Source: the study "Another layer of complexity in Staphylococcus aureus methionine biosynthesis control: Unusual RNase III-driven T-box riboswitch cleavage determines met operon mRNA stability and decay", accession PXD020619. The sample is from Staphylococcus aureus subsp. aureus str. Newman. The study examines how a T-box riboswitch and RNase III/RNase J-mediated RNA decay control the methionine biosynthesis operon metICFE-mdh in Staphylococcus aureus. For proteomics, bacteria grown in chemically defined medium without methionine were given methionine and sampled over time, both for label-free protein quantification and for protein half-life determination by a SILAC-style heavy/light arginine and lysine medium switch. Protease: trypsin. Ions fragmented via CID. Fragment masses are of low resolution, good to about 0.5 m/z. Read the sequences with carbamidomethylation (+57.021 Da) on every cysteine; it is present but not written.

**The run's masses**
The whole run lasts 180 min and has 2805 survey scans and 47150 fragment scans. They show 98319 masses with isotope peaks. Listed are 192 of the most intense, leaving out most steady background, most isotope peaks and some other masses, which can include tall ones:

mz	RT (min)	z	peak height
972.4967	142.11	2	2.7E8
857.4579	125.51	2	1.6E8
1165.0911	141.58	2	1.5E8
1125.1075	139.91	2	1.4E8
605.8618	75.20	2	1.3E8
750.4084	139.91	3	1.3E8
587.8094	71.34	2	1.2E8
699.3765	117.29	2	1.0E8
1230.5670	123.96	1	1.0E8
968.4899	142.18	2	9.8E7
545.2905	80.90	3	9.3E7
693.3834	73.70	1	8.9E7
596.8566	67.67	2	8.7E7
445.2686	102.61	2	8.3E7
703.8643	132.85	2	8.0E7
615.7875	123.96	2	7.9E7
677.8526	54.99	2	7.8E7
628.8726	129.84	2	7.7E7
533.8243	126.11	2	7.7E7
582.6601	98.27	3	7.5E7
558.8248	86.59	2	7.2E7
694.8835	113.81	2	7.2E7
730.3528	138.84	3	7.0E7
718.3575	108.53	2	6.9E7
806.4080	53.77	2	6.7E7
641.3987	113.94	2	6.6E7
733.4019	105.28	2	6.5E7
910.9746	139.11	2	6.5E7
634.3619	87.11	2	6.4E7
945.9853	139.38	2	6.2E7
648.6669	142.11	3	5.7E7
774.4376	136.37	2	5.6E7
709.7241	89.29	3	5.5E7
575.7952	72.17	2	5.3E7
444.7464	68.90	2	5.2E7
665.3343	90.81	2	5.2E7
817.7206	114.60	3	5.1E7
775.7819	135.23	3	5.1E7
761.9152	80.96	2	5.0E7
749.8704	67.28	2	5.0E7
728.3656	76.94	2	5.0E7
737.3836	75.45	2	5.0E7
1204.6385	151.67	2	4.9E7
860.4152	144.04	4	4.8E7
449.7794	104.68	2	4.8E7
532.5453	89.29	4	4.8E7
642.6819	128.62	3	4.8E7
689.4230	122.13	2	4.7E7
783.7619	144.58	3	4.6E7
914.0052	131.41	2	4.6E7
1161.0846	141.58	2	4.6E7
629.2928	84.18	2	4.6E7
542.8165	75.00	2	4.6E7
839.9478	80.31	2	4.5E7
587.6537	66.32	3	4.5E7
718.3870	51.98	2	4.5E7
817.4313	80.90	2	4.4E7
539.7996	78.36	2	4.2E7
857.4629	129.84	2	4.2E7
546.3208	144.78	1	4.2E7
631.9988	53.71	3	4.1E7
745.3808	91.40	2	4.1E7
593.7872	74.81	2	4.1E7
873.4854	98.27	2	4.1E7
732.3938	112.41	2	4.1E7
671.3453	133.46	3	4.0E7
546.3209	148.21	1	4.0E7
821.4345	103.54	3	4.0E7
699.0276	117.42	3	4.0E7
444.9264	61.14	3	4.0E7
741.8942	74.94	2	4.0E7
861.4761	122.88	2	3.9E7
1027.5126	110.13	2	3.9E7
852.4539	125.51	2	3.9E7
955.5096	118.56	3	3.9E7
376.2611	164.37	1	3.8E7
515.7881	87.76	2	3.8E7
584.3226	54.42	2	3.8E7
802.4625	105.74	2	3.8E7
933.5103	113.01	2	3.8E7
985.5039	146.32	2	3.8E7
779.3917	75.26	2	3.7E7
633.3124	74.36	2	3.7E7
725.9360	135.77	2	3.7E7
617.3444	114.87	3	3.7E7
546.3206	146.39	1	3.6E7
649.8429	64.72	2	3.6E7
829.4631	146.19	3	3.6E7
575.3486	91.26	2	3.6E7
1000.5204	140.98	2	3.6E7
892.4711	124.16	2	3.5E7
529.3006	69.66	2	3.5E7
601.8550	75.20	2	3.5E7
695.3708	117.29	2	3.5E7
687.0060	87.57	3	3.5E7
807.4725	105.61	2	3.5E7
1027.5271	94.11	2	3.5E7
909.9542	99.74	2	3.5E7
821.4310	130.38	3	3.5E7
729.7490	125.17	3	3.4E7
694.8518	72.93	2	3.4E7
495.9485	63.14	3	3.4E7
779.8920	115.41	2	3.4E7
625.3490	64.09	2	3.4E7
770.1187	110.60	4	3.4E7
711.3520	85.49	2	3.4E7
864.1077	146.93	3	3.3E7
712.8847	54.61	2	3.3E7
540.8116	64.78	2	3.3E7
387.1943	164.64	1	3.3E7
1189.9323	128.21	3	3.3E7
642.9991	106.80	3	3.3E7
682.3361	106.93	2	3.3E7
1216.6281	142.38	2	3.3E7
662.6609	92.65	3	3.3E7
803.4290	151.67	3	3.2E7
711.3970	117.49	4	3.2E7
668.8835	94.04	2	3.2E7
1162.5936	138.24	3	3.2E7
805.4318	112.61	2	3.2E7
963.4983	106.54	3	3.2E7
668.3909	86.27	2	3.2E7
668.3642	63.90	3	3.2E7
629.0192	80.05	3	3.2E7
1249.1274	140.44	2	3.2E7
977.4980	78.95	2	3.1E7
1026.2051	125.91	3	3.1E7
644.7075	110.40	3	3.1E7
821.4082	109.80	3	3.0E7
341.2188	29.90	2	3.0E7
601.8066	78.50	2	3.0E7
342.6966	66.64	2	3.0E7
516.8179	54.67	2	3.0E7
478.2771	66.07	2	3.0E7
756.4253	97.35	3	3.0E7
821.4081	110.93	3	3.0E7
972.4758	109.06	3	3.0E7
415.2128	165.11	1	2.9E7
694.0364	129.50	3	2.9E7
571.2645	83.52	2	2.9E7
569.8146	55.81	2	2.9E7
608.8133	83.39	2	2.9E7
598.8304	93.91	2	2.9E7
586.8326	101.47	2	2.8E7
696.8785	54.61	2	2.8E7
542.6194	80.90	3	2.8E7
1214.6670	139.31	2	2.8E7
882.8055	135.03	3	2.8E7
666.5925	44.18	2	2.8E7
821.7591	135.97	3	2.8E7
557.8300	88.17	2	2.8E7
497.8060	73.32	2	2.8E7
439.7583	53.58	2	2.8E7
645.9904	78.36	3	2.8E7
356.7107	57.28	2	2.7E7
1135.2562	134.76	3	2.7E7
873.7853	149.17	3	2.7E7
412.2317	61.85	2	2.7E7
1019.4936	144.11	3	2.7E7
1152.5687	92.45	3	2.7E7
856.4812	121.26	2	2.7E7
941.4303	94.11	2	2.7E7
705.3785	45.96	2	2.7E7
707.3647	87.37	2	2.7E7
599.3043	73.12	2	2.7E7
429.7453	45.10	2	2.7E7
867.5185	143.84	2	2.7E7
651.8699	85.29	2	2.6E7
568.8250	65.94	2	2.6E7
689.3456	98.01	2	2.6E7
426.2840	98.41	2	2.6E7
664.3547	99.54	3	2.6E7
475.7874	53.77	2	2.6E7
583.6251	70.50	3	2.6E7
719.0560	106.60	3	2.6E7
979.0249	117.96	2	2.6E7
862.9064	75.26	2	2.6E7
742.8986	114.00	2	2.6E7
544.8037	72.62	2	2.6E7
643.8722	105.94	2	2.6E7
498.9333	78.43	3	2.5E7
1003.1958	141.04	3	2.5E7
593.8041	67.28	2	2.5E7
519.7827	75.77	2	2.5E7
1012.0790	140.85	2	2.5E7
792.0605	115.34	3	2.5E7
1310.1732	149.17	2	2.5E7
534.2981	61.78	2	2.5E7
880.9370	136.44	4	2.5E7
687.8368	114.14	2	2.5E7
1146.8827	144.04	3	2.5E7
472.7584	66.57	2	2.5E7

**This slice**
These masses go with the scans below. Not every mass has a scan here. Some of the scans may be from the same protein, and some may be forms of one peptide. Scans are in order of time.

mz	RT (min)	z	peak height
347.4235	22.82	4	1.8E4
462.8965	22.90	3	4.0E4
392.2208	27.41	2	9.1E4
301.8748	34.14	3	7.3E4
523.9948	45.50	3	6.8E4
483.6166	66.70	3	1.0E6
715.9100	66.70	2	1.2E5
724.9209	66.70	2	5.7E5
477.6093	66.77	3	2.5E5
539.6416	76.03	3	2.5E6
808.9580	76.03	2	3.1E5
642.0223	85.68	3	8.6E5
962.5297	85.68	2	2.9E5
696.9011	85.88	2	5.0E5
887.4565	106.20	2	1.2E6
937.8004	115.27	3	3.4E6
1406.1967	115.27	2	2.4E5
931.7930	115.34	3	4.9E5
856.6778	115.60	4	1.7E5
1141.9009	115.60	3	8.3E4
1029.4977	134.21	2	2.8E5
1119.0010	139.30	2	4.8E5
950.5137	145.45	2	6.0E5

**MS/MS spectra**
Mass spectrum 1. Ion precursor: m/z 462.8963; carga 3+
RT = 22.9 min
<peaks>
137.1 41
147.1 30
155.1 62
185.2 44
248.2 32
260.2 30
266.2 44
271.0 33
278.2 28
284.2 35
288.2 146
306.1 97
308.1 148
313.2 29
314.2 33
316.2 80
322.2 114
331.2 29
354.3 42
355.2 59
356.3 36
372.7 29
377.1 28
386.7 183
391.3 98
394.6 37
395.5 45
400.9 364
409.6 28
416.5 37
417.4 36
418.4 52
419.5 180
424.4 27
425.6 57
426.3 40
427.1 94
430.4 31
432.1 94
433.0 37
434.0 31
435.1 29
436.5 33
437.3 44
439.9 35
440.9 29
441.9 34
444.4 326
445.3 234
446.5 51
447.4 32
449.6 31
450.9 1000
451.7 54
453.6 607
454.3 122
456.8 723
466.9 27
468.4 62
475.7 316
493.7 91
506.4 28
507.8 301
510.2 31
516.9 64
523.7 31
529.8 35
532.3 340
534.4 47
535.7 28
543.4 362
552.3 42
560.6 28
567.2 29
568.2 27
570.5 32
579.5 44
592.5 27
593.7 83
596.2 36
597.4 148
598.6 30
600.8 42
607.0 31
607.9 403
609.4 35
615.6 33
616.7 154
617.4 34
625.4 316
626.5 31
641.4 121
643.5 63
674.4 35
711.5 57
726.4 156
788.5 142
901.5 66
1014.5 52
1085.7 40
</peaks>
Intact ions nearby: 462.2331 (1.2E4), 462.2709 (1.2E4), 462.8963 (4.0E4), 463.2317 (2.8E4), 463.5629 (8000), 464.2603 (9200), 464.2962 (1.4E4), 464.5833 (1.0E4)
Putative peptide: EGHLSHEEIAEK(+8)
ID confidence: high, 99%
Explained peaks: {"y1": 155.1, "y2": 284.2, "b3-H2O": 306.1, "b6-H2O²⁺": 322.2, "b7-H2O²⁺": 386.7, "y10³⁺": 400.9, "y7²⁺": 432.1, "b4": 437.3, "p-H2O³⁺": 456.8, "y4": 468.4, "y8²⁺": 475.7, "b9-H2O²⁺": 507.8, "y9²⁺": 532.3, "b10-H2O²⁺": 543.4, "y5": 597.4, "b11-H2O²⁺": 607.9, "b11²⁺": 616.7, "y6": 726.4}

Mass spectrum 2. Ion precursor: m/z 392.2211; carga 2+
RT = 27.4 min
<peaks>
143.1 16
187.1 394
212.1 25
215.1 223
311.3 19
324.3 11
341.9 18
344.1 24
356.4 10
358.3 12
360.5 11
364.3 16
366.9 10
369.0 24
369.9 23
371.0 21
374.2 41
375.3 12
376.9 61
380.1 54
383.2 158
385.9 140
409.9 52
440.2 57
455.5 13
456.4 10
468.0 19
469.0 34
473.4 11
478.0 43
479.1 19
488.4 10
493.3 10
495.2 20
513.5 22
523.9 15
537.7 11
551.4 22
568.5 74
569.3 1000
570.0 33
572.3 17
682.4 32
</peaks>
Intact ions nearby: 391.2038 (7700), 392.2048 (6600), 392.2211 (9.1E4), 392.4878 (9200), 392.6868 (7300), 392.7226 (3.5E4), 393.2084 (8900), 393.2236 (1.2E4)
Putative peptide: TLEEVGK(+8)
ID confidence: high, 99%
Explained peaks: {"a2": 187.1, "y2": 212.1, "b2": 215.1, "b3": 344.1, "p-H2O²⁺": 383.2, "y4": 440.2, "y5-H2O": 551.4, "y5": 569.3, "y6": 682.4}

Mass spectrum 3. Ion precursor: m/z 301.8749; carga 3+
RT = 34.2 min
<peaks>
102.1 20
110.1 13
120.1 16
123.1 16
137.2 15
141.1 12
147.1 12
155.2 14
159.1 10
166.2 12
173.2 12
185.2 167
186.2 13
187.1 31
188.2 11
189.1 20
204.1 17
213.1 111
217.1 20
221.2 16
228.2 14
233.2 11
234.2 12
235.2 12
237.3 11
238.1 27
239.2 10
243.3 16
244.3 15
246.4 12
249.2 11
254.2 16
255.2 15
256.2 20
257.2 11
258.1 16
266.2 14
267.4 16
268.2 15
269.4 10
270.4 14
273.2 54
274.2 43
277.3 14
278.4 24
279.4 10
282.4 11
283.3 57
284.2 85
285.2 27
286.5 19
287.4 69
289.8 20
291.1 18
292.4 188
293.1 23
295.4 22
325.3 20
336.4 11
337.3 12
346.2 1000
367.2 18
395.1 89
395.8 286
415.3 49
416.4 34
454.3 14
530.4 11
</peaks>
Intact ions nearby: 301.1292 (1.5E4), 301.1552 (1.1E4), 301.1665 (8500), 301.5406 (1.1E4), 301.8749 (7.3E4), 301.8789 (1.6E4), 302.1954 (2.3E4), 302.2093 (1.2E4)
Putative peptide: unassigned

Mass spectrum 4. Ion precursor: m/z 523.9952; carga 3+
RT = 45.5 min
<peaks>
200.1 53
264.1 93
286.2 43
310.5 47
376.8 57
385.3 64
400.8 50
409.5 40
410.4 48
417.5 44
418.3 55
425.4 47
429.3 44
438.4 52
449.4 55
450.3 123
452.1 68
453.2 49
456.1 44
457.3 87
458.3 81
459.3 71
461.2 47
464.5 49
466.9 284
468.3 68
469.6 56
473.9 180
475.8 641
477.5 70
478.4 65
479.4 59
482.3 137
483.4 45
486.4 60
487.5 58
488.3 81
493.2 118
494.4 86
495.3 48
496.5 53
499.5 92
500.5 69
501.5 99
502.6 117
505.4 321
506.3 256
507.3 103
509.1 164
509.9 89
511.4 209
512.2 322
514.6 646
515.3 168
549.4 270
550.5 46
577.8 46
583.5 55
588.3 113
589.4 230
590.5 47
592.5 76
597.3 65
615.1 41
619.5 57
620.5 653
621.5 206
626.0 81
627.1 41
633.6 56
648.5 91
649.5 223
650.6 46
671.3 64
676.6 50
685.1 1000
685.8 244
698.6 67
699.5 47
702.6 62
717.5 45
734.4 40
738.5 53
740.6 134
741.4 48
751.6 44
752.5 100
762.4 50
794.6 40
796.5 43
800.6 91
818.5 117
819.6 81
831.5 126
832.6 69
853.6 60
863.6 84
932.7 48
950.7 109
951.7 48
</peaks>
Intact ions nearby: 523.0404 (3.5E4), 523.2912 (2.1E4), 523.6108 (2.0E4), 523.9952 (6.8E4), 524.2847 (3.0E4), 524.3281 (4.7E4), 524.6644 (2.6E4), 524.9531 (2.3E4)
Putative peptide: R(+10)IAVVAPTYAGGLK(+8)K(+8)
ID confidence: high, 99%
Explained peaks: {"b4": 450.3, "y9²⁺": 475.8, "b9-H2O²⁺": 482.3, "y10²⁺": 511.4, "b5": 549.4, "b5 M+1": 550.5, "y6": 589.4, "y6 M+1": 590.5, "b6": 620.5, "b6 M+1": 621.5, "b7": 717.5, "y7": 752.5, "b8": 818.5, "y8": 853.6, "y9": 950.7, "y9 M+1": 951.7}

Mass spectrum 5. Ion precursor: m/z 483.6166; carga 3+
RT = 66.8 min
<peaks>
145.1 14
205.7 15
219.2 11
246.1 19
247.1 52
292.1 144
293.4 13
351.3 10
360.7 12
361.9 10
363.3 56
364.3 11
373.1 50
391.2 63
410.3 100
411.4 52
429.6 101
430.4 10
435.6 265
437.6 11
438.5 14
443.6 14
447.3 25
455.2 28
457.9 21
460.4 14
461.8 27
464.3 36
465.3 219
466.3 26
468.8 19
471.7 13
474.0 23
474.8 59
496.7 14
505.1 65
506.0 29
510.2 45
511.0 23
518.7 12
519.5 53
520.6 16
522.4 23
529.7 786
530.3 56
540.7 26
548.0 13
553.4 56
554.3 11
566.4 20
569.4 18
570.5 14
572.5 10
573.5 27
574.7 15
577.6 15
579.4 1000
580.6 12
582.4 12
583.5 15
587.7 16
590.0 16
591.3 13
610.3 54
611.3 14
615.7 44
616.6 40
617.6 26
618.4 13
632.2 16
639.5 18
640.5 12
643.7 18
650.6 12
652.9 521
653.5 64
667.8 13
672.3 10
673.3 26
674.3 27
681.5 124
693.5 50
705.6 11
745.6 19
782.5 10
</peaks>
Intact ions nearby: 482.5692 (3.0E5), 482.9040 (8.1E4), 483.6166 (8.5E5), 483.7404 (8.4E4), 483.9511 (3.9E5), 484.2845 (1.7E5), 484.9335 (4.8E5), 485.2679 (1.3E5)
Putative peptide: SGFVSIIGR(+10)PNVGK(+8)
ID confidence: high, 99%
Explained peaks: {"b3": 292.1, "b4": 391.2, "y8²⁺ or y12-H2O³⁺": 429.6, "y12³⁺": 435.6, "b9²⁺": 464.3, "y5": 522.4, "y10²⁺": 529.7, "y11²⁺": 579.4, "y12²⁺": 652.9, "y13²⁺": 681.5}

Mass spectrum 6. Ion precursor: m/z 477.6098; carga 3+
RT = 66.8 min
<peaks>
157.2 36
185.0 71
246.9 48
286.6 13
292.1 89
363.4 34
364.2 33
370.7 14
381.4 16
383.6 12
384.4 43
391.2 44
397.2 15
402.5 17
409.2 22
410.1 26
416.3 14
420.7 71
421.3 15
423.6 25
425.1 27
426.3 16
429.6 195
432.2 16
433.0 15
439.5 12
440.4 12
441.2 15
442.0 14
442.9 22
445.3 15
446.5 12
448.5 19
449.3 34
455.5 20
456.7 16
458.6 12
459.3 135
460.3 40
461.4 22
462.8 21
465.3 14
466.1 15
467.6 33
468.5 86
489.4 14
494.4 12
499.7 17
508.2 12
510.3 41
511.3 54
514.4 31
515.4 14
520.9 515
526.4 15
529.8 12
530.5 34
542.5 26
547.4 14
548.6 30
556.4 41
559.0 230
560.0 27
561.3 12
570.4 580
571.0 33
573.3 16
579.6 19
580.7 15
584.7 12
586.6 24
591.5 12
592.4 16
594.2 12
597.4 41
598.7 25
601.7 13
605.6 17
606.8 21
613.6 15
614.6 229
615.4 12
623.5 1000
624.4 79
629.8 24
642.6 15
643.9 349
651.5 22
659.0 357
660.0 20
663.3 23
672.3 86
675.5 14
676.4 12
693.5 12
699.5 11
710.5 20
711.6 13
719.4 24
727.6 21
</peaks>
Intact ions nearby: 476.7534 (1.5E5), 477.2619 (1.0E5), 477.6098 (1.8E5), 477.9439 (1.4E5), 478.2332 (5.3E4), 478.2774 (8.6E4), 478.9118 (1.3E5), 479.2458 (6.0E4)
Compared with scan 5, the neutral mass is about 18.02 Da lighter. The peaks in common include that scan's b3 and b4. Shifted by that mass, divided by the ion's charge: that scan's y10²⁺ to 520.9, y11²⁺ to 570.4, y12²⁺ to 643.9, y12³⁺ to 429.6, y13²⁺ to 672.3.
Putative peptide: SGFVSIIGRPNVGK
ID confidence: high, 99%
Explained peaks: {"b3": 292.1, "b4": 391.2, "y12³⁺": 429.6, "b9²⁺": 459.3, "y5": 514.4, "y5 M+1": 515.4, "y10²⁺": 520.9, "y11²⁺": 570.4, "b12²⁺": 614.6, "y12²⁺": 643.9, "y13²⁺": 672.3}

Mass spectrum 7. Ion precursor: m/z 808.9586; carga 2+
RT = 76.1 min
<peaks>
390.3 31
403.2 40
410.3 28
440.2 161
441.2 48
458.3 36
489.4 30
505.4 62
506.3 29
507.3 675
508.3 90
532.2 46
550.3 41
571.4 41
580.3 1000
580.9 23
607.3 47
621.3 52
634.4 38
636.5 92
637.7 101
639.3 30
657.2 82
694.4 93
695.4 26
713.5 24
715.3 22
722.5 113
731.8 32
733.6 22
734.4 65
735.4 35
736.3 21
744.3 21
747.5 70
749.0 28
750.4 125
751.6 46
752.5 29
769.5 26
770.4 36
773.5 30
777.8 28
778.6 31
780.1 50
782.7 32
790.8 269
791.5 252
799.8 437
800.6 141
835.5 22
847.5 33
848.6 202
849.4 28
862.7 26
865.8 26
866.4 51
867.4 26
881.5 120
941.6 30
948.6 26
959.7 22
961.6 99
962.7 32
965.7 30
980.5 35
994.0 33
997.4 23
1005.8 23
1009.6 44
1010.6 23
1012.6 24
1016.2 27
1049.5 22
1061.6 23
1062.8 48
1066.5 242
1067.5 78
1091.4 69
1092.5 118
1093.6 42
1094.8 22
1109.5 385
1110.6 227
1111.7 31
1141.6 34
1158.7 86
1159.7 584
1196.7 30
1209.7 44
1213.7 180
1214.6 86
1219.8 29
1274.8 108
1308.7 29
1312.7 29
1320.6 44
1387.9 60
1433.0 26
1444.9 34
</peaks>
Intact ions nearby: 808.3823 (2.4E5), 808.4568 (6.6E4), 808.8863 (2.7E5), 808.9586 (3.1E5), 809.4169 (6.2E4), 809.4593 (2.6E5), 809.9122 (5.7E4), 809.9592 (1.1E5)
Putative peptide: QTIDPTLTLEDVK(+8)K(+8)
ID confidence: high, 99%
Explained peaks: {"y3": 390.3, "b4-H2O": 440.2, "b4": 458.3, "y4": 505.4, "y10²⁺": 580.3, "y5": 634.4, "b6-NH3": 639.3, "y12²⁺": 694.4, "y6": 747.5, "b7": 769.5, "p-H2O²⁺": 799.8, "y7": 848.6, "y7 M+1": 849.4, "y8": 961.6, "y8 M+1": 962.7, "b9-H2O": 965.7, "y9": 1062.8, "y10-H2O": 1141.6, "y10": 1159.7, "b11-H2O": 1209.7, "y11": 1274.8, "b12-H2O": 1308.7, "y12": 1387.9, "b13-H2O": 1444.9}

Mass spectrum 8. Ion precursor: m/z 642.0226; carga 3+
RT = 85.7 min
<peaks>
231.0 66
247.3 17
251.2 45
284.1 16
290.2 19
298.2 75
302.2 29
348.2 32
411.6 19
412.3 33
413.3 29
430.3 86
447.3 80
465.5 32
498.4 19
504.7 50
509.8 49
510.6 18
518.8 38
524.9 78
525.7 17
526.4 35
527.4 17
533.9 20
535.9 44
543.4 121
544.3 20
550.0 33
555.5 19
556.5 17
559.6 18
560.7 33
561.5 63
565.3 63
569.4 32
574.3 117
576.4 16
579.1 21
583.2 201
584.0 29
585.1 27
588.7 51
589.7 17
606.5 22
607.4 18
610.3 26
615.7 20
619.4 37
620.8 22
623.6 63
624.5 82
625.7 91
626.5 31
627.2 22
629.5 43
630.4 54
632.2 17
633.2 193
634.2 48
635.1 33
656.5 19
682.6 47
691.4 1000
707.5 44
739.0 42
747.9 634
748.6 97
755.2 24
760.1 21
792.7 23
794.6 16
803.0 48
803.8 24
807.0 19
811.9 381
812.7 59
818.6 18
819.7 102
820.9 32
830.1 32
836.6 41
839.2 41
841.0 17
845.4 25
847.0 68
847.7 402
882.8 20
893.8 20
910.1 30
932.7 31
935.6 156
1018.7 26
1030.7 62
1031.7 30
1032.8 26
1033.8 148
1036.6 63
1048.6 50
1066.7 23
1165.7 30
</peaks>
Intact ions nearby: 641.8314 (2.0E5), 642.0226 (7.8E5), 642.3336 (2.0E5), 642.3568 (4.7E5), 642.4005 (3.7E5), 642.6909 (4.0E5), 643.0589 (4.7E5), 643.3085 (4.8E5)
Putative peptide: DDAQIIFIDTPGIHK(+8)PK(+8)
ID confidence: high, 99%
Explained peaks: {"b2": 231.0, "b3": 302.2, "b4": 430.3, "b5": 543.4, "b5 M+1": 544.3, "y10²⁺": 561.5, "y12²⁺": 691.4, "y13²⁺": 747.9, "y7": 792.7, "y14²⁺": 811.9, "y15²⁺": 847.7}

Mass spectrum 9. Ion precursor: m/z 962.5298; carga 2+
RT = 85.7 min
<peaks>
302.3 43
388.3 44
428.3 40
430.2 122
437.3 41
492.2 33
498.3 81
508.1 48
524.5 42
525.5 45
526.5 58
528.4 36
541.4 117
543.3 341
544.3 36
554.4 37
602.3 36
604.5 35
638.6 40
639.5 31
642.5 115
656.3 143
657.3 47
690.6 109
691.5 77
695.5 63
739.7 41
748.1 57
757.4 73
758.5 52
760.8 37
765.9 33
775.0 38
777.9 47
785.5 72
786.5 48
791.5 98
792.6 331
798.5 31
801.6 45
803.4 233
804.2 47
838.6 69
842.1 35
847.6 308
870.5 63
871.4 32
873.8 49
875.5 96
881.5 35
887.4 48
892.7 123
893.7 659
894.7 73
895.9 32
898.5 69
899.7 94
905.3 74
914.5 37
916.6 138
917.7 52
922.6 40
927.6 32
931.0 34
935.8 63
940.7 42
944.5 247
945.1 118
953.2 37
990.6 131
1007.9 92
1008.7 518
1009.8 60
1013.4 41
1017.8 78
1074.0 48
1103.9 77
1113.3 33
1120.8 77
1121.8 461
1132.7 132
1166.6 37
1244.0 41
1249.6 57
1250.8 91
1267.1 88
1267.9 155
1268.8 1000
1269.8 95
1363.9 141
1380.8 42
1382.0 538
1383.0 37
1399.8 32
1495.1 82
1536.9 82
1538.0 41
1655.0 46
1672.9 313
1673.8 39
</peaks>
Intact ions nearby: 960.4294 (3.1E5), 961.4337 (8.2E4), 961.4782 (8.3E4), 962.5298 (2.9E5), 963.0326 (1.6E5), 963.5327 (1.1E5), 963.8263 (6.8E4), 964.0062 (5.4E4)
The same neutral mass as scan 8, at another charge and at about the same time. The peaks in common include that scan's b3, b4, b5, y7, y13²⁺ and y15²⁺.
Putative peptide: DDAQIIFIDTPGIHK(+8)PK(+8)
ID confidence: high, 99%
Explained peaks: {"b3": 302.3, "y3": 388.3, "b4": 430.2, "y4": 525.5, "b5": 543.3, "b5 M+1": 544.3, "y5": 638.6, "b6": 656.3, "b6 M+1": 657.3, "y6": 695.5, "y13²⁺": 748.1, "b7-H2O": 785.5, "y7": 792.6, "b7": 803.4, "b7 M+1": 804.2, "y15²⁺": 847.6, "y8": 893.7, "y8 M+1": 894.7, "b8-H2O": 898.5, "b8": 916.6, "b8 M+1": 917.7, "y9-H2O": 990.6, "y9": 1008.7, "y9 M+1": 1009.8, "y10": 1121.8, "b10": 1132.7, "y11-H2O": 1250.8, "y11": 1268.8, "y11 M+1": 1269.8, "y12-H2O": 1363.9, "y12": 1382.0, "y12 M+1": 1383.0, "b13": 1399.8, "y13": 1495.1, "b14": 1536.9, "b14 M+1": 1538.0, "b15-H2O": 1655.0, "b15": 1672.9, "b15 M+1": 1673.8}

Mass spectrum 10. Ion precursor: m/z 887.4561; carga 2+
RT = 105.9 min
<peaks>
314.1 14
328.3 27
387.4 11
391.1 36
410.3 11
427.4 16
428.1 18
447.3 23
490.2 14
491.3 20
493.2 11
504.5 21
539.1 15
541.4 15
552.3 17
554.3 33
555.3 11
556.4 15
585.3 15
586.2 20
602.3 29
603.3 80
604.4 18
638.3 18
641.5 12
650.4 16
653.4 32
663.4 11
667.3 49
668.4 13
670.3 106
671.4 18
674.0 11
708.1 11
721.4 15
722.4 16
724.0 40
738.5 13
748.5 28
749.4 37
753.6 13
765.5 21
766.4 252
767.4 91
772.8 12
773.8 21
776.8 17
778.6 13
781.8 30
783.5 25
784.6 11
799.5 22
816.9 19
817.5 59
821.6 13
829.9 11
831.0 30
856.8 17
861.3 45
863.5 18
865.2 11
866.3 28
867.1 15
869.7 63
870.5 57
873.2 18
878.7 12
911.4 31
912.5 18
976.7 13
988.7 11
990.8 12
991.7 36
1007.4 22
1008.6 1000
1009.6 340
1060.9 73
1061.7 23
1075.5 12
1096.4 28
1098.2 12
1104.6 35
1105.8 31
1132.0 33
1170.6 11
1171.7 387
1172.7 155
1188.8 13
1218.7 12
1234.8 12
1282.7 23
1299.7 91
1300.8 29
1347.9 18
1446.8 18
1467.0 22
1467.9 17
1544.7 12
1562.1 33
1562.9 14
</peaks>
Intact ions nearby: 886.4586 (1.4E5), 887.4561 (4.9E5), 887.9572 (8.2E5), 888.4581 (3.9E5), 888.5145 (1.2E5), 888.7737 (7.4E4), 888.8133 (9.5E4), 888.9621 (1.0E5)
Putative peptide: IVDFQYPQLNEIER(+10)
ID confidence: high, 99%
Explained peaks: {"b3": 328.3, "a4": 447.3, "b5": 603.3, "b5 M+1": 604.4, "y5-NH3": 653.4, "y5": 670.3, "y5 M+1": 671.4, "y11²⁺": 724.0, "b6-H2O": 748.5, "b6-NH3": 749.4, "y6-H2O": 765.5, "b6": 766.4, "b6 M+1": 767.4, "y6": 783.5, "y6 M+1": 784.6, "y13²⁺": 831.0, "y8": 1008.6, "y8 M+1": 1009.6, "b9": 1104.6, "b9 M+1": 1105.8, "y9": 1171.7, "y9 M+1": 1172.7, "y10-NH3": 1282.7, "y10": 1299.7, "y10 M+1": 1300.8}

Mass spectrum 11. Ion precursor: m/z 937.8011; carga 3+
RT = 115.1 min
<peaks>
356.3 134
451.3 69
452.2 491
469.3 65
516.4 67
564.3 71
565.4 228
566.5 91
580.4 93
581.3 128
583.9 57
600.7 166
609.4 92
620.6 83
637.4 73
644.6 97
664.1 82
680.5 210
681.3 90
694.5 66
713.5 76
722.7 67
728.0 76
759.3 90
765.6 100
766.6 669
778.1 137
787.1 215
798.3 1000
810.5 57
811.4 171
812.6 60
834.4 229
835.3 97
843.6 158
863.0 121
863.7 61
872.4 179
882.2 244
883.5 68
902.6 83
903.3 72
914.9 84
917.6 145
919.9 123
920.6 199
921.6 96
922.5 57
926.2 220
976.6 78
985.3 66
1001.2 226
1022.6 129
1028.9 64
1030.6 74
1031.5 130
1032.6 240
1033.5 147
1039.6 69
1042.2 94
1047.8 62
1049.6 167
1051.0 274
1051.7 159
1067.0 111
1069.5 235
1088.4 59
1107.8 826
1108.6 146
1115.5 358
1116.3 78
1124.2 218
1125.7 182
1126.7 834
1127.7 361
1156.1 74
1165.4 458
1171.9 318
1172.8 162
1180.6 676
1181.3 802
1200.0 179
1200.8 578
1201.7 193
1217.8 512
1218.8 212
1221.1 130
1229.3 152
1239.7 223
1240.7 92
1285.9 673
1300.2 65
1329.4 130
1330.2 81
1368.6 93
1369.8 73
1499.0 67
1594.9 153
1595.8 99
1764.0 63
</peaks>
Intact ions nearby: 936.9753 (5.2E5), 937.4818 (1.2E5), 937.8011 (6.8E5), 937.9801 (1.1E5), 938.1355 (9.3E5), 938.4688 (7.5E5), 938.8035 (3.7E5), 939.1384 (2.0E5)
Putative peptide: QLLQDLGR(+10)DPAPEEIGEEMDLPAEK(+8)
ID confidence: high, 99%
Explained peaks: {"y4": 452.2, "y5": 565.4, "y5 M+1": 566.5, "b5-H2O": 580.4, "b5-NH3": 581.3, "b11²⁺": 609.4, "y11²⁺": 620.6, "y6": 680.5, "b6-NH3": 694.5, "b13-H2O²⁺": 713.5, "b13²⁺": 722.7, "b14-H2O²⁺": 778.1, "b14²⁺": 787.1, "y14²⁺": 798.3, "y7": 811.4, "y7 M+1": 812.6, "b15²⁺": 843.6, "b16²⁺": 872.4, "y16²⁺": 882.2, "b8-NH3": 917.6, "b18²⁺": 1001.2, "y18²⁺": 1022.6, "b9-NH3": 1032.6, "b9-NH3 M+1": 1033.5, "y19-H2O²⁺": 1042.2, "b9": 1049.6, "b19²⁺": 1067.0, "y9": 1069.5, "y20²⁺": 1107.8, "b20²⁺": 1124.2, "y10": 1126.7, "y10 M+1": 1127.7, "y21-H2O²⁺": 1156.1, "y21²⁺": 1165.4, "b21-H2O²⁺": 1171.9, "b21²⁺": 1180.6, "b11-NH3": 1200.8, "b11-NH3 M+1": 1201.7, "b11": 1217.8, "b11 M+1": 1218.8, "y22²⁺ or b22²⁺": 1229.3, "y11": 1239.7, "y11 M+1": 1240.7, "y23²⁺": 1285.9, "b24²⁺": 1329.4, "y12": 1368.6, "y14": 1594.9, "y14 M+1": 1595.8}

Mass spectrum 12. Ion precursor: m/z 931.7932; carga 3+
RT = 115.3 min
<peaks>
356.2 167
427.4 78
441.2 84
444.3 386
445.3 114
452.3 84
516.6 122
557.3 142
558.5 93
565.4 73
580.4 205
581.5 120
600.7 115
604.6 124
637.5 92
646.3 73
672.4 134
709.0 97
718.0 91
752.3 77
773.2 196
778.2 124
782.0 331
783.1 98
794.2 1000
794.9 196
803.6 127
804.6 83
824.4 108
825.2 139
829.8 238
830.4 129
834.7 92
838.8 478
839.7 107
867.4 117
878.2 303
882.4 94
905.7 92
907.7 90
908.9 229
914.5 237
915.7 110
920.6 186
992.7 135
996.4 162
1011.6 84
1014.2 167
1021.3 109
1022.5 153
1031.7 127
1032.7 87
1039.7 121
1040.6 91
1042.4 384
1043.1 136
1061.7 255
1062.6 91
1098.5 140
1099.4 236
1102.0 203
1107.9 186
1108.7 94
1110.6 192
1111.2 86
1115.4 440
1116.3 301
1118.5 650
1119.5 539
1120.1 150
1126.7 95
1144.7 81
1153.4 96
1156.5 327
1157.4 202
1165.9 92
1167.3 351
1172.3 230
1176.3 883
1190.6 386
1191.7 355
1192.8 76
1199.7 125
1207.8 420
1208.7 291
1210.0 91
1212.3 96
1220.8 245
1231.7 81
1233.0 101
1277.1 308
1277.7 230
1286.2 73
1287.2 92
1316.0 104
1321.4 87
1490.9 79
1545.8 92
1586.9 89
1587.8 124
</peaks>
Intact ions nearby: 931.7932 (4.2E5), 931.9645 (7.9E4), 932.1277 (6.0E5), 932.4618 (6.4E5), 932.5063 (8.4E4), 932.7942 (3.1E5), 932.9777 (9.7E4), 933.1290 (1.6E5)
Against scan 11, this peptide measures about 18.02 Da lighter. Moved by the same mass, divided by the ion's charge: scan 11's y20²⁺ to 1098.5, y21²⁺ to 1156.5, y23²⁺ to 1277.1.
Putative peptide: QLLQDLGRDPAPEEIGEEMDLPAEK
ID confidence: high, 99%
Explained peaks: {"y4-NH3": 427.4, "y4": 444.3, "y4 M+1": 445.3, "y5": 557.3, "b5-H2O": 580.4, "b11²⁺": 604.6, "y6": 672.4, "b14²⁺": 782.0, "y14²⁺": 794.2, "y7": 803.6, "y7 M+1": 804.6, "y15²⁺ or b15-H2O²⁺": 829.8, "b15²⁺": 838.8, "b16²⁺": 867.4, "y16²⁺": 878.2, "y8-H2O": 914.5, "y8-H2O M+1": 915.7, "b18²⁺": 996.4, "b9-NH3": 1022.5, "b9": 1039.7, "b9 M+1": 1040.6, "y19²⁺": 1042.4, "b19²⁺ or y9": 1061.7, "y20²⁺": 1098.5, "y10": 1118.5, "y10 M+1": 1119.5, "y21²⁺": 1156.5, "b11-NH3": 1190.6, "b11-NH3 M+1": 1191.7, "b11": 1207.8, "b11 M+1": 1208.7, "y11": 1231.7, "y23²⁺": 1277.1, "y14": 1586.9}

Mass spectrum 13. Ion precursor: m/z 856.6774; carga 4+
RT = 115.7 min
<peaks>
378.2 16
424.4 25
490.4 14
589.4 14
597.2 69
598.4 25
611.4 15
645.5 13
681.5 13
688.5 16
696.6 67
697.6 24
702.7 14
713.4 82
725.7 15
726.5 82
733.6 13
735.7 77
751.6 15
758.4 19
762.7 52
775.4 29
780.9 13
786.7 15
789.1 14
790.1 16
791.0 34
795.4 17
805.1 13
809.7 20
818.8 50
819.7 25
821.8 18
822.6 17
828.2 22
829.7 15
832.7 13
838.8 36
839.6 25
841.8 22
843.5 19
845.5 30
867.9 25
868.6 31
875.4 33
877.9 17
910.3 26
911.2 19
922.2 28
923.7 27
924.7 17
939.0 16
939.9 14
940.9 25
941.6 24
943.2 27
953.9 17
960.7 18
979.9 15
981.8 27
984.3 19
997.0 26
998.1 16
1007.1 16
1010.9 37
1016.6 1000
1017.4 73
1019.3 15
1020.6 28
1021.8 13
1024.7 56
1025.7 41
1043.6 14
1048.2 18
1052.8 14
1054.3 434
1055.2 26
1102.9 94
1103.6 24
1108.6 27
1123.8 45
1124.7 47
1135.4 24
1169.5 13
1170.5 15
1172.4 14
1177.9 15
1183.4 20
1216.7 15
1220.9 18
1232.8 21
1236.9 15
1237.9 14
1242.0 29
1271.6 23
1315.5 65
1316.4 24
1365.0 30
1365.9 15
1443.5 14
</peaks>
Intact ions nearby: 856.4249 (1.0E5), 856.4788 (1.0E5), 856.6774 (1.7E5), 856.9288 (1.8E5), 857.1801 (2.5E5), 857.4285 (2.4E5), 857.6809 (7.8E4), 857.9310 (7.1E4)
Putative peptide: TYLPEGPK(+8)YYPDDQISDHPEQFVVGEIIR(+10)
ID confidence: high, 99%
Explained peaks: {"y5": 597.2, "y5 M+1": 598.4, "y6": 696.6, "y6 M+1": 697.6, "y26³⁺": 1016.6, "y18²⁺": 1054.3, "y19²⁺": 1102.9}

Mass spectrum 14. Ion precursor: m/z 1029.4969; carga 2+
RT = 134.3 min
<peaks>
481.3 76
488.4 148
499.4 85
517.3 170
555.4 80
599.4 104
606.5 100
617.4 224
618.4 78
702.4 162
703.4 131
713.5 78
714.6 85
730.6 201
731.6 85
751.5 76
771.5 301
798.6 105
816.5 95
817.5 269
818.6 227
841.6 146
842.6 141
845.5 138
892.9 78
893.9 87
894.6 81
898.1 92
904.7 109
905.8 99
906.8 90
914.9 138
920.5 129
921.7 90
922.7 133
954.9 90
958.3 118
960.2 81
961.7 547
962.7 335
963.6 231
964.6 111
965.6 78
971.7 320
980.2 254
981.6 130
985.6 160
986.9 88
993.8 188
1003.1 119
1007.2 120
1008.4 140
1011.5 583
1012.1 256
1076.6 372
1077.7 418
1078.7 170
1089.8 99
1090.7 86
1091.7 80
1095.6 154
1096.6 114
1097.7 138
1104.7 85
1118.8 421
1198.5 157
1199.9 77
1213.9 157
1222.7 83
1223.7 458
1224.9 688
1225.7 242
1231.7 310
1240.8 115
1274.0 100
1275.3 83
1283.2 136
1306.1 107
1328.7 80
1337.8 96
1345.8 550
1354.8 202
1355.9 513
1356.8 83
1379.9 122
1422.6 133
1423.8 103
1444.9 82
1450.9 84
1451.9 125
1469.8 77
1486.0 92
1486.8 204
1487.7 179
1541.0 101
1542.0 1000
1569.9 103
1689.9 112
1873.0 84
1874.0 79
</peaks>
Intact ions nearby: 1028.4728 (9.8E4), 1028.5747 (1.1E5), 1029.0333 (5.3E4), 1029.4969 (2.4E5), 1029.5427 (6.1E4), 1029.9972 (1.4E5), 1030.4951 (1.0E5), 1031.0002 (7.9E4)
Putative peptide: NEDGTPVNLFEQDMVALR(+10)
ID confidence: high, 99%
Explained peaks: {"b5-H2O": 499.4, "b5": 517.3, "y5": 599.4, "b7": 713.5, "y6": 714.6, "y13²⁺": 771.5, "b9-H2O": 922.7, "y8": 971.7, "y9": 1118.8, "y10": 1231.7, "y11": 1345.8, "y12": 1444.9, "y13": 1542.0, "b15": 1689.9}

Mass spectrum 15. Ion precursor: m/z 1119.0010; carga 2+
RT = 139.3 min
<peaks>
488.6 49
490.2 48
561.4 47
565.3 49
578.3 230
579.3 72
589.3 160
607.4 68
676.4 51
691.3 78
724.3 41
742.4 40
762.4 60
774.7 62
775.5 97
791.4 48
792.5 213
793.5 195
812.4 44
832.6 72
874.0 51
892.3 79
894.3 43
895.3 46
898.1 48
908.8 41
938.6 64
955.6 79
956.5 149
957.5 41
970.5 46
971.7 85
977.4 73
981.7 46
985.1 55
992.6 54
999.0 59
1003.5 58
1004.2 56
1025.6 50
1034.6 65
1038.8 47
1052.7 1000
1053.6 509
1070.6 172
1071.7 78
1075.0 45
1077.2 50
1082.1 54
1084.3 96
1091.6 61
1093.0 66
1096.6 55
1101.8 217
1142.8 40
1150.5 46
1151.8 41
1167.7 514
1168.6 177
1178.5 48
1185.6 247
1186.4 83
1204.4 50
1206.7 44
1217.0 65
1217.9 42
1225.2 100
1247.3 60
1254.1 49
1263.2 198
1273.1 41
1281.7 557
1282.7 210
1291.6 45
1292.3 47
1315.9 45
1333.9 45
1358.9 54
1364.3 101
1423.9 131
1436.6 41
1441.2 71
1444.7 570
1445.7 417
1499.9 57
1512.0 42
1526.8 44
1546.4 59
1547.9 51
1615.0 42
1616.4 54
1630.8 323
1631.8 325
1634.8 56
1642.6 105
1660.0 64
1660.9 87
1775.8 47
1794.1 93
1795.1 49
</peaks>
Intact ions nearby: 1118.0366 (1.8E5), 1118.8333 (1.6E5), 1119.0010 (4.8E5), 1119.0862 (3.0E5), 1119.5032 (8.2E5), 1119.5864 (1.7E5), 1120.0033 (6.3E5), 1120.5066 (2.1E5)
Putative peptide: VDAGTYWYNDPYTLDFMR(+10)
ID confidence: high, 99%
Explained peaks: {"y4-NH3": 561.4, "y4": 578.3, "b6-H2O": 589.3, "b6": 607.4, "y5": 691.3, "b7-H2O or y6-NH3": 775.5, "y6": 792.5, "b7": 793.5, "y7": 955.6, "b8": 956.5, "b8 M+1": 957.5, "y8-H2O": 1034.6, "y8": 1052.7, "y8 M+1": 1053.6, "b9": 1070.6, "b9 M+1": 1071.7, "y9": 1167.7, "b10": 1185.6, "b10 M+1": 1186.4, "y10": 1281.7, "b11": 1282.7, "y11": 1444.7, "y12": 1630.8, "y12 M+1": 1631.8, "y13-H2O": 1775.8, "y13": 1794.1, "y13 M+1": 1795.1}

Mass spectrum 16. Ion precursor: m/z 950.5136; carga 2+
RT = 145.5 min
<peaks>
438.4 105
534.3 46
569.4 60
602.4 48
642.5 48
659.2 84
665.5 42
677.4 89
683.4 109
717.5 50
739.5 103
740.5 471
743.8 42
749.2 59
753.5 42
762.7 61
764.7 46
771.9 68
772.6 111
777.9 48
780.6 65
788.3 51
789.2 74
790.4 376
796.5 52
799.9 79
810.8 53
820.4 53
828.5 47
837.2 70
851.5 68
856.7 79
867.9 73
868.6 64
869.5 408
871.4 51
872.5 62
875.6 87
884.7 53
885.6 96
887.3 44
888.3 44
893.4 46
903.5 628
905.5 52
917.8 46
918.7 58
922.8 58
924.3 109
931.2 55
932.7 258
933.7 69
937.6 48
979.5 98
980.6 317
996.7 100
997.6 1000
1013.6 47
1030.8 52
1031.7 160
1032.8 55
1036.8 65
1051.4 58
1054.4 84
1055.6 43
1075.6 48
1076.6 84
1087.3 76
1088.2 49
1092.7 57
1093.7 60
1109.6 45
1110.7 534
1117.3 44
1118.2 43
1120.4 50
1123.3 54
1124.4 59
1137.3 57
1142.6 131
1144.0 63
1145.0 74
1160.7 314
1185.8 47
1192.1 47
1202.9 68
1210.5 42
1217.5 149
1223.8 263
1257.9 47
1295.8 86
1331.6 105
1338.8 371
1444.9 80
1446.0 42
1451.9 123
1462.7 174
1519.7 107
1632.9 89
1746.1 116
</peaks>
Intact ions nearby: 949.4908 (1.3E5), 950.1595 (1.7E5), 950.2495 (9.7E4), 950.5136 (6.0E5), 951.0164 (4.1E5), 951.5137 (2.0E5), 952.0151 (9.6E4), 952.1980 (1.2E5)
Putative peptide: GMLFLDLIQEGNMGLIK(+8)
ID confidence: high, 99%
Explained peaks: {"y4": 438.4, "a5": 534.3, "y5": 569.4, "y6-H2O": 665.5, "b6": 677.4, "y6": 683.4, "y7": 740.5, "b7-H2O": 772.6, "b7": 790.4, "y8-H2O": 851.5, "y8": 869.5, "a8": 875.6, "b8-H2O": 885.6, "b8": 903.5, "y9-H2O": 979.5, "y9": 997.6, "b9-H2O": 1013.6, "b9": 1031.7, "b9 M+1": 1032.8, "y10-H2O": 1092.7, "y10-NH3": 1093.7, "y10": 1110.7, "b10-H2O": 1142.6, "b10": 1160.7, "y11": 1223.8, "b12": 1331.6, "y12": 1338.8, "y13": 1451.9, "b13": 1462.7, "b14": 1519.7, "b15": 1632.9, "b16": 1746.1}

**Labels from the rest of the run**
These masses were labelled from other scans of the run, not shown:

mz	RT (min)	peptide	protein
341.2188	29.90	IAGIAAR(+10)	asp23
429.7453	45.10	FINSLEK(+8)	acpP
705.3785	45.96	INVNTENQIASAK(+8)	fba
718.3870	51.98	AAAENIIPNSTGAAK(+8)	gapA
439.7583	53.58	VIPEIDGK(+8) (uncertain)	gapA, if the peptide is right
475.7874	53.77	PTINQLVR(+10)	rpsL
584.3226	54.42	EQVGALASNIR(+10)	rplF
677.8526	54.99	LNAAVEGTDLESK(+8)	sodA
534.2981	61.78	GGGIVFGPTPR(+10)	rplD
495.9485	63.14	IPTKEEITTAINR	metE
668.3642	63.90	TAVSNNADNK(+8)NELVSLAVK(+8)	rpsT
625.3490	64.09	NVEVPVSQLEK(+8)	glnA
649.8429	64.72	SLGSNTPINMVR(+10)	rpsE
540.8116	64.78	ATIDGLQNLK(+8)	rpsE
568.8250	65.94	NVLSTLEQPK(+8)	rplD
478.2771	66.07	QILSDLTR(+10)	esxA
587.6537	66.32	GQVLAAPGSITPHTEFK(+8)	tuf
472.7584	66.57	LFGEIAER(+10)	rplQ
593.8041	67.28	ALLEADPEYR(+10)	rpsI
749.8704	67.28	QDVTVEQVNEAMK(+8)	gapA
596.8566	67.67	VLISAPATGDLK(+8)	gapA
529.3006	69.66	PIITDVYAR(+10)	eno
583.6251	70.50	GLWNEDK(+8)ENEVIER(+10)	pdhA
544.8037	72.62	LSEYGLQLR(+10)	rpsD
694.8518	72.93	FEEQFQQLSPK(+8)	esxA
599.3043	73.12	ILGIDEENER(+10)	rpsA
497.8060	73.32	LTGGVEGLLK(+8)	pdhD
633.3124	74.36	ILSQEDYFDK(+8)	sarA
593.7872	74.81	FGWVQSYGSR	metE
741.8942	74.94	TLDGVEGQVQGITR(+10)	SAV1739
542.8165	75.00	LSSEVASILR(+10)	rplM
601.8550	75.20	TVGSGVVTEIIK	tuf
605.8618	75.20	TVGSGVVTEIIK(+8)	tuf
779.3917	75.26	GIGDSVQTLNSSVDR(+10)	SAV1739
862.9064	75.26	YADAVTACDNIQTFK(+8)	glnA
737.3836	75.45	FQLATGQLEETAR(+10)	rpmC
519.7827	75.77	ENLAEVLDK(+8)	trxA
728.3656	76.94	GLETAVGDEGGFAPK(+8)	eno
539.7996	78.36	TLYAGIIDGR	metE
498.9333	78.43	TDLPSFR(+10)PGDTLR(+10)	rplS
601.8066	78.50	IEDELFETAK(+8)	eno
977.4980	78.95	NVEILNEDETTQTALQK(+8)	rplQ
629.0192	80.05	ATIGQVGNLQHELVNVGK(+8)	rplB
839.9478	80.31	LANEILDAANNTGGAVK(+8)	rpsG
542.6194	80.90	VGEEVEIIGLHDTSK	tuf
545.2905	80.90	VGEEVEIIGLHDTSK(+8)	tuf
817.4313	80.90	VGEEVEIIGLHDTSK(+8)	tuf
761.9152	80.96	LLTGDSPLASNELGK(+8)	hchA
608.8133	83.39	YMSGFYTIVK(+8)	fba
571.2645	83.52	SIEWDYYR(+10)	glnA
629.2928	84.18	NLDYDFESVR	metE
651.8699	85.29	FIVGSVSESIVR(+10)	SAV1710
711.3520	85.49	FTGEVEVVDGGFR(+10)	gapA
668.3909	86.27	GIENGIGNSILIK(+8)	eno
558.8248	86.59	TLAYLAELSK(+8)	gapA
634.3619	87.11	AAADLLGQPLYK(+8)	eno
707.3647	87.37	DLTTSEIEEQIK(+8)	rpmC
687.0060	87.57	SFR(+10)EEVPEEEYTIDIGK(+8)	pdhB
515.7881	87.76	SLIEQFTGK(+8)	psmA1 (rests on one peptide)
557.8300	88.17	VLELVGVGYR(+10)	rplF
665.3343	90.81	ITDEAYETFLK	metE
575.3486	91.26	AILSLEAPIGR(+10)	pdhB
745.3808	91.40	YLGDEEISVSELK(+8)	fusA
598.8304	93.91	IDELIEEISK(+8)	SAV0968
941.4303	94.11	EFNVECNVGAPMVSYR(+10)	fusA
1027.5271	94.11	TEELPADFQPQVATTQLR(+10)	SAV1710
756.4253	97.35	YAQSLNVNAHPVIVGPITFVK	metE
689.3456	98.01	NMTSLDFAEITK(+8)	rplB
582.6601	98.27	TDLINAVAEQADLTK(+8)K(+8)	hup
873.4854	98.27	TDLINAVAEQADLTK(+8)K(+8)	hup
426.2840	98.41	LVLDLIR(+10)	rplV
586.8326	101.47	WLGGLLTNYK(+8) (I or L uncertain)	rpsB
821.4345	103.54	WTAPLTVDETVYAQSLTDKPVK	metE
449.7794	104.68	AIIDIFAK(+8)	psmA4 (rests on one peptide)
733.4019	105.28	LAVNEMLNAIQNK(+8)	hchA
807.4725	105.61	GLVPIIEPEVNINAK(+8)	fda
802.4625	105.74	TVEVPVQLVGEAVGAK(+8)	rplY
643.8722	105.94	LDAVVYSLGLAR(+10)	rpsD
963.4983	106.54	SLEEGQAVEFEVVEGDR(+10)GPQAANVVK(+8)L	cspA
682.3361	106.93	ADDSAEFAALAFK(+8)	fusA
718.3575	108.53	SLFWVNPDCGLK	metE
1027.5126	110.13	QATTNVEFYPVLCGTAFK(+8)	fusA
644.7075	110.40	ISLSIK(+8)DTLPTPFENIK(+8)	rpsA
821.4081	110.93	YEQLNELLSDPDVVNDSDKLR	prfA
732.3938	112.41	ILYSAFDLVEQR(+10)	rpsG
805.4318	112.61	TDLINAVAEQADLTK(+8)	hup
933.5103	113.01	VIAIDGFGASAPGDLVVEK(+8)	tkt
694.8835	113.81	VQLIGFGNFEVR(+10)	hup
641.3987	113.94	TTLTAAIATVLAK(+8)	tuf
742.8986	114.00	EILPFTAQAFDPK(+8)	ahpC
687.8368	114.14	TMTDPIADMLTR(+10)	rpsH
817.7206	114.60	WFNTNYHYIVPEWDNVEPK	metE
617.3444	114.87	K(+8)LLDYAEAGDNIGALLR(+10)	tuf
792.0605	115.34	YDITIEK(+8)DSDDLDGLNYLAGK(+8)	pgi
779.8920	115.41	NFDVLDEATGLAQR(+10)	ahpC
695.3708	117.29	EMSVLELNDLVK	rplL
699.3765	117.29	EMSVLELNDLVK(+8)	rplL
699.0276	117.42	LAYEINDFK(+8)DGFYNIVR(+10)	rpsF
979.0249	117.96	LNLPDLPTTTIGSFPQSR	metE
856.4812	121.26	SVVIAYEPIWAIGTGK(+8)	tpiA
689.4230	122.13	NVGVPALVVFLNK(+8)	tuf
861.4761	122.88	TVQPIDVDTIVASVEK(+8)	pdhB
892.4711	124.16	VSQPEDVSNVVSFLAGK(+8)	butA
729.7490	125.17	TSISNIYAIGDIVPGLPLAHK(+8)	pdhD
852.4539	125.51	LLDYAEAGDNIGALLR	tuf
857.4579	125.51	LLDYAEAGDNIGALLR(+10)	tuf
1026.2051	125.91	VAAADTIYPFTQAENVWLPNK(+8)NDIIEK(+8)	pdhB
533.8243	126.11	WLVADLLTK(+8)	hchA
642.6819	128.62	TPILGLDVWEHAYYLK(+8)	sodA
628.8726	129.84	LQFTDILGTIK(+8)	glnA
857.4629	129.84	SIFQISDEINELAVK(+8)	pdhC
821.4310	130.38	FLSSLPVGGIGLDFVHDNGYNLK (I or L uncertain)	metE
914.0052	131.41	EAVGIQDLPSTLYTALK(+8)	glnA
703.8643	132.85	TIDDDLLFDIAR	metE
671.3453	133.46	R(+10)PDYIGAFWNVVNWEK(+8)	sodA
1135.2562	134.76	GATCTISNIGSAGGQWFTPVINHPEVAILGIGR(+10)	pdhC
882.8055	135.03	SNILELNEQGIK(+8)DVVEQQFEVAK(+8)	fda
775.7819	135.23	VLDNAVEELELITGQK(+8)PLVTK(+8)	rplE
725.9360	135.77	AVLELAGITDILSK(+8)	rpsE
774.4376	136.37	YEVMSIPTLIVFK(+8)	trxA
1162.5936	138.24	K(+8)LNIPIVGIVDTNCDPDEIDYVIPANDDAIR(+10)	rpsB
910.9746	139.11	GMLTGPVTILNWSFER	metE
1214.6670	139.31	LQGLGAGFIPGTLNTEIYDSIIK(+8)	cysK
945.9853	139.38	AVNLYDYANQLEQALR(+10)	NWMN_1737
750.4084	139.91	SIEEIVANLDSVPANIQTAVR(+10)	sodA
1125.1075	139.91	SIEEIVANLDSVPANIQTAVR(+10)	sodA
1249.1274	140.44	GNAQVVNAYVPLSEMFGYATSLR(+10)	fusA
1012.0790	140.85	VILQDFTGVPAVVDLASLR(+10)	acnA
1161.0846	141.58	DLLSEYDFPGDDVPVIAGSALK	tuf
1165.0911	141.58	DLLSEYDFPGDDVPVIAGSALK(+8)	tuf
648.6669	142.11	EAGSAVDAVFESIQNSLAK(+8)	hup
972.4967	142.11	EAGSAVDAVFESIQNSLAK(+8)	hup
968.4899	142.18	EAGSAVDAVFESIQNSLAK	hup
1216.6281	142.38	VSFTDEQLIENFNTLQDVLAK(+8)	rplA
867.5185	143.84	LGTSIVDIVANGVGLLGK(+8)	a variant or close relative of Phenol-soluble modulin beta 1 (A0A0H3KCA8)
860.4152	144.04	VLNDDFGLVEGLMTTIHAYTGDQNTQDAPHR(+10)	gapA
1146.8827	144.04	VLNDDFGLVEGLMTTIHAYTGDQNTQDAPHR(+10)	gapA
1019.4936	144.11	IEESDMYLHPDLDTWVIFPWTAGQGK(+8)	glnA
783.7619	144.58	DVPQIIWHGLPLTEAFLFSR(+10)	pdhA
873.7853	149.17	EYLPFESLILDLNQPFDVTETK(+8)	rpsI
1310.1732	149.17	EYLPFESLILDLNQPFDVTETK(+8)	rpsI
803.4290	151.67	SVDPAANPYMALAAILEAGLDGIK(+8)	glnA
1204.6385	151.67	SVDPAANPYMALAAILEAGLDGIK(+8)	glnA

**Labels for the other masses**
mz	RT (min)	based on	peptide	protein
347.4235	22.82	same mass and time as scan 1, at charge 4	EGHLSHEEIAEK(+8)	sigA
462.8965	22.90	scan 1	EGHLSHEEIAEK(+8)	sigA
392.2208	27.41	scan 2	TLEEVGK(+8)	sigA
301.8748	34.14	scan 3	unlabelled	-
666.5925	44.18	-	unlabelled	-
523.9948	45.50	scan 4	R(+10)IAVVAPTYAGGLK(+8)K(+8)	Iron compound ABC transporter, iron compound-binding protein (A0A0H3KA04)
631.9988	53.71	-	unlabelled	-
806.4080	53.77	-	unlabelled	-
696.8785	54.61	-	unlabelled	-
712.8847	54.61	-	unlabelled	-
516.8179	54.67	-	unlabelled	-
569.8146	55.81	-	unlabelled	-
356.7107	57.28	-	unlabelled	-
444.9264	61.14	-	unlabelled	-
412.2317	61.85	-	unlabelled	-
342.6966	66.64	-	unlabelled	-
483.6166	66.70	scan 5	SGFVSIIGR(+10)PNVGK(+8)	era
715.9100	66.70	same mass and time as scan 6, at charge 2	SGFVSIIGRPNVGK	era
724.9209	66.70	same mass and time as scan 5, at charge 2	SGFVSIIGR(+10)PNVGK(+8)	era
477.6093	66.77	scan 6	SGFVSIIGRPNVGK	era
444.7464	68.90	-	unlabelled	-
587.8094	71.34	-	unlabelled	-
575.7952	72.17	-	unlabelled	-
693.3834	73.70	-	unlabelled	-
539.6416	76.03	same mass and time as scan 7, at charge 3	QTIDPTLTLEDVK(+8)K(+8)	sigA
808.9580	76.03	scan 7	QTIDPTLTLEDVK(+8)K(+8)	sigA
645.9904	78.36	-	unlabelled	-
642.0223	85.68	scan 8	DDAQIIFIDTPGIHK(+8)PK(+8)	era
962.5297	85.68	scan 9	DDAQIIFIDTPGIHK(+8)PK(+8)	era
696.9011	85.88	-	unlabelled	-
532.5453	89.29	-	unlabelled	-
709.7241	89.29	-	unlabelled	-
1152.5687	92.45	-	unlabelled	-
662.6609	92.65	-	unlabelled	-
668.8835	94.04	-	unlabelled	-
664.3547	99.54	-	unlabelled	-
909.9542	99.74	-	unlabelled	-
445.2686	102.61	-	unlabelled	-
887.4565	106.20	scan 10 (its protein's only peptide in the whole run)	IVDFQYPQLNEIER(+10)	perR (rests on one peptide)
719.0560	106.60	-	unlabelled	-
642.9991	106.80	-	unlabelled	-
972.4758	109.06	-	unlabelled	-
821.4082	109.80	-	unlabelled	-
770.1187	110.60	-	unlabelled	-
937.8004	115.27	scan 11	QLLQDLGR(+10)DPAPEEIGEEMDLPAEK(+8)	sigA
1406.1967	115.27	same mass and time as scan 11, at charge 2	QLLQDLGR(+10)DPAPEEIGEEMDLPAEK(+8)	sigA
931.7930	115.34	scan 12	QLLQDLGRDPAPEEIGEEMDLPAEK	sigA
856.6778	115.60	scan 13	TYLPEGPK(+8)YYPDDQISDHPEQFVVGEIIR(+10)	era
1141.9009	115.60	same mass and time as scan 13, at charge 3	TYLPEGPK(+8)YYPDDQISDHPEQFVVGEIIR(+10)	era
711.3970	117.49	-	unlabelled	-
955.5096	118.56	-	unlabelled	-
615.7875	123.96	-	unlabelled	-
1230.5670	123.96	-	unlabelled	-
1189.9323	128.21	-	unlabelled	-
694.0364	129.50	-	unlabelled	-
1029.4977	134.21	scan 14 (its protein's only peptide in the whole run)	NEDGTPVNLFEQDMVALR(+10)	Phage head protein (A0A0H3K861) (rests on one peptide)
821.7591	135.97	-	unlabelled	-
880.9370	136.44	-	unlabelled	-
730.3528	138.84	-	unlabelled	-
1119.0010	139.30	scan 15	VDAGTYWYNDPYTLDFMR(+10)	Iron compound ABC transporter, iron compound-binding protein (A0A0H3KA04)
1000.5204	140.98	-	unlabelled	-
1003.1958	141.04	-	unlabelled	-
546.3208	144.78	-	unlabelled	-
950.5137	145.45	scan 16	GMLFLDLIQEGNMGLIK(+8)	sigA
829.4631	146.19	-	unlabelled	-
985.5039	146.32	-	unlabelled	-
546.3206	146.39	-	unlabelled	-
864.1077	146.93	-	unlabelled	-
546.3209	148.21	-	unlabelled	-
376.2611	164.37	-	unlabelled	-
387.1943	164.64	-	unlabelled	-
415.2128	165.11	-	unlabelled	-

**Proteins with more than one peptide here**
- Scans 1, 2, 7, 11, 12 and 16: 5 peptides of RNA polymerase sigma factor SigA (sigA, P0A0I8). These scans cover residues 11-24, 33-44, 154-170, 225-249 and 328-334 of its 368 residues.
- Scans 4 and 15: 2 peptides of Iron compound ABC transporter, iron compound-binding protein (NWMN_2185, A0A0H3KA04). These scans cover residues 49-63 and 273-290 of its 302 residues.
- Scans 5, 6, 8, 9 and 13: 3 peptides of GTPase Era (era, A6QHB0). These scans cover residues 6-19, 52-68 and 168-196 of its 299 residues.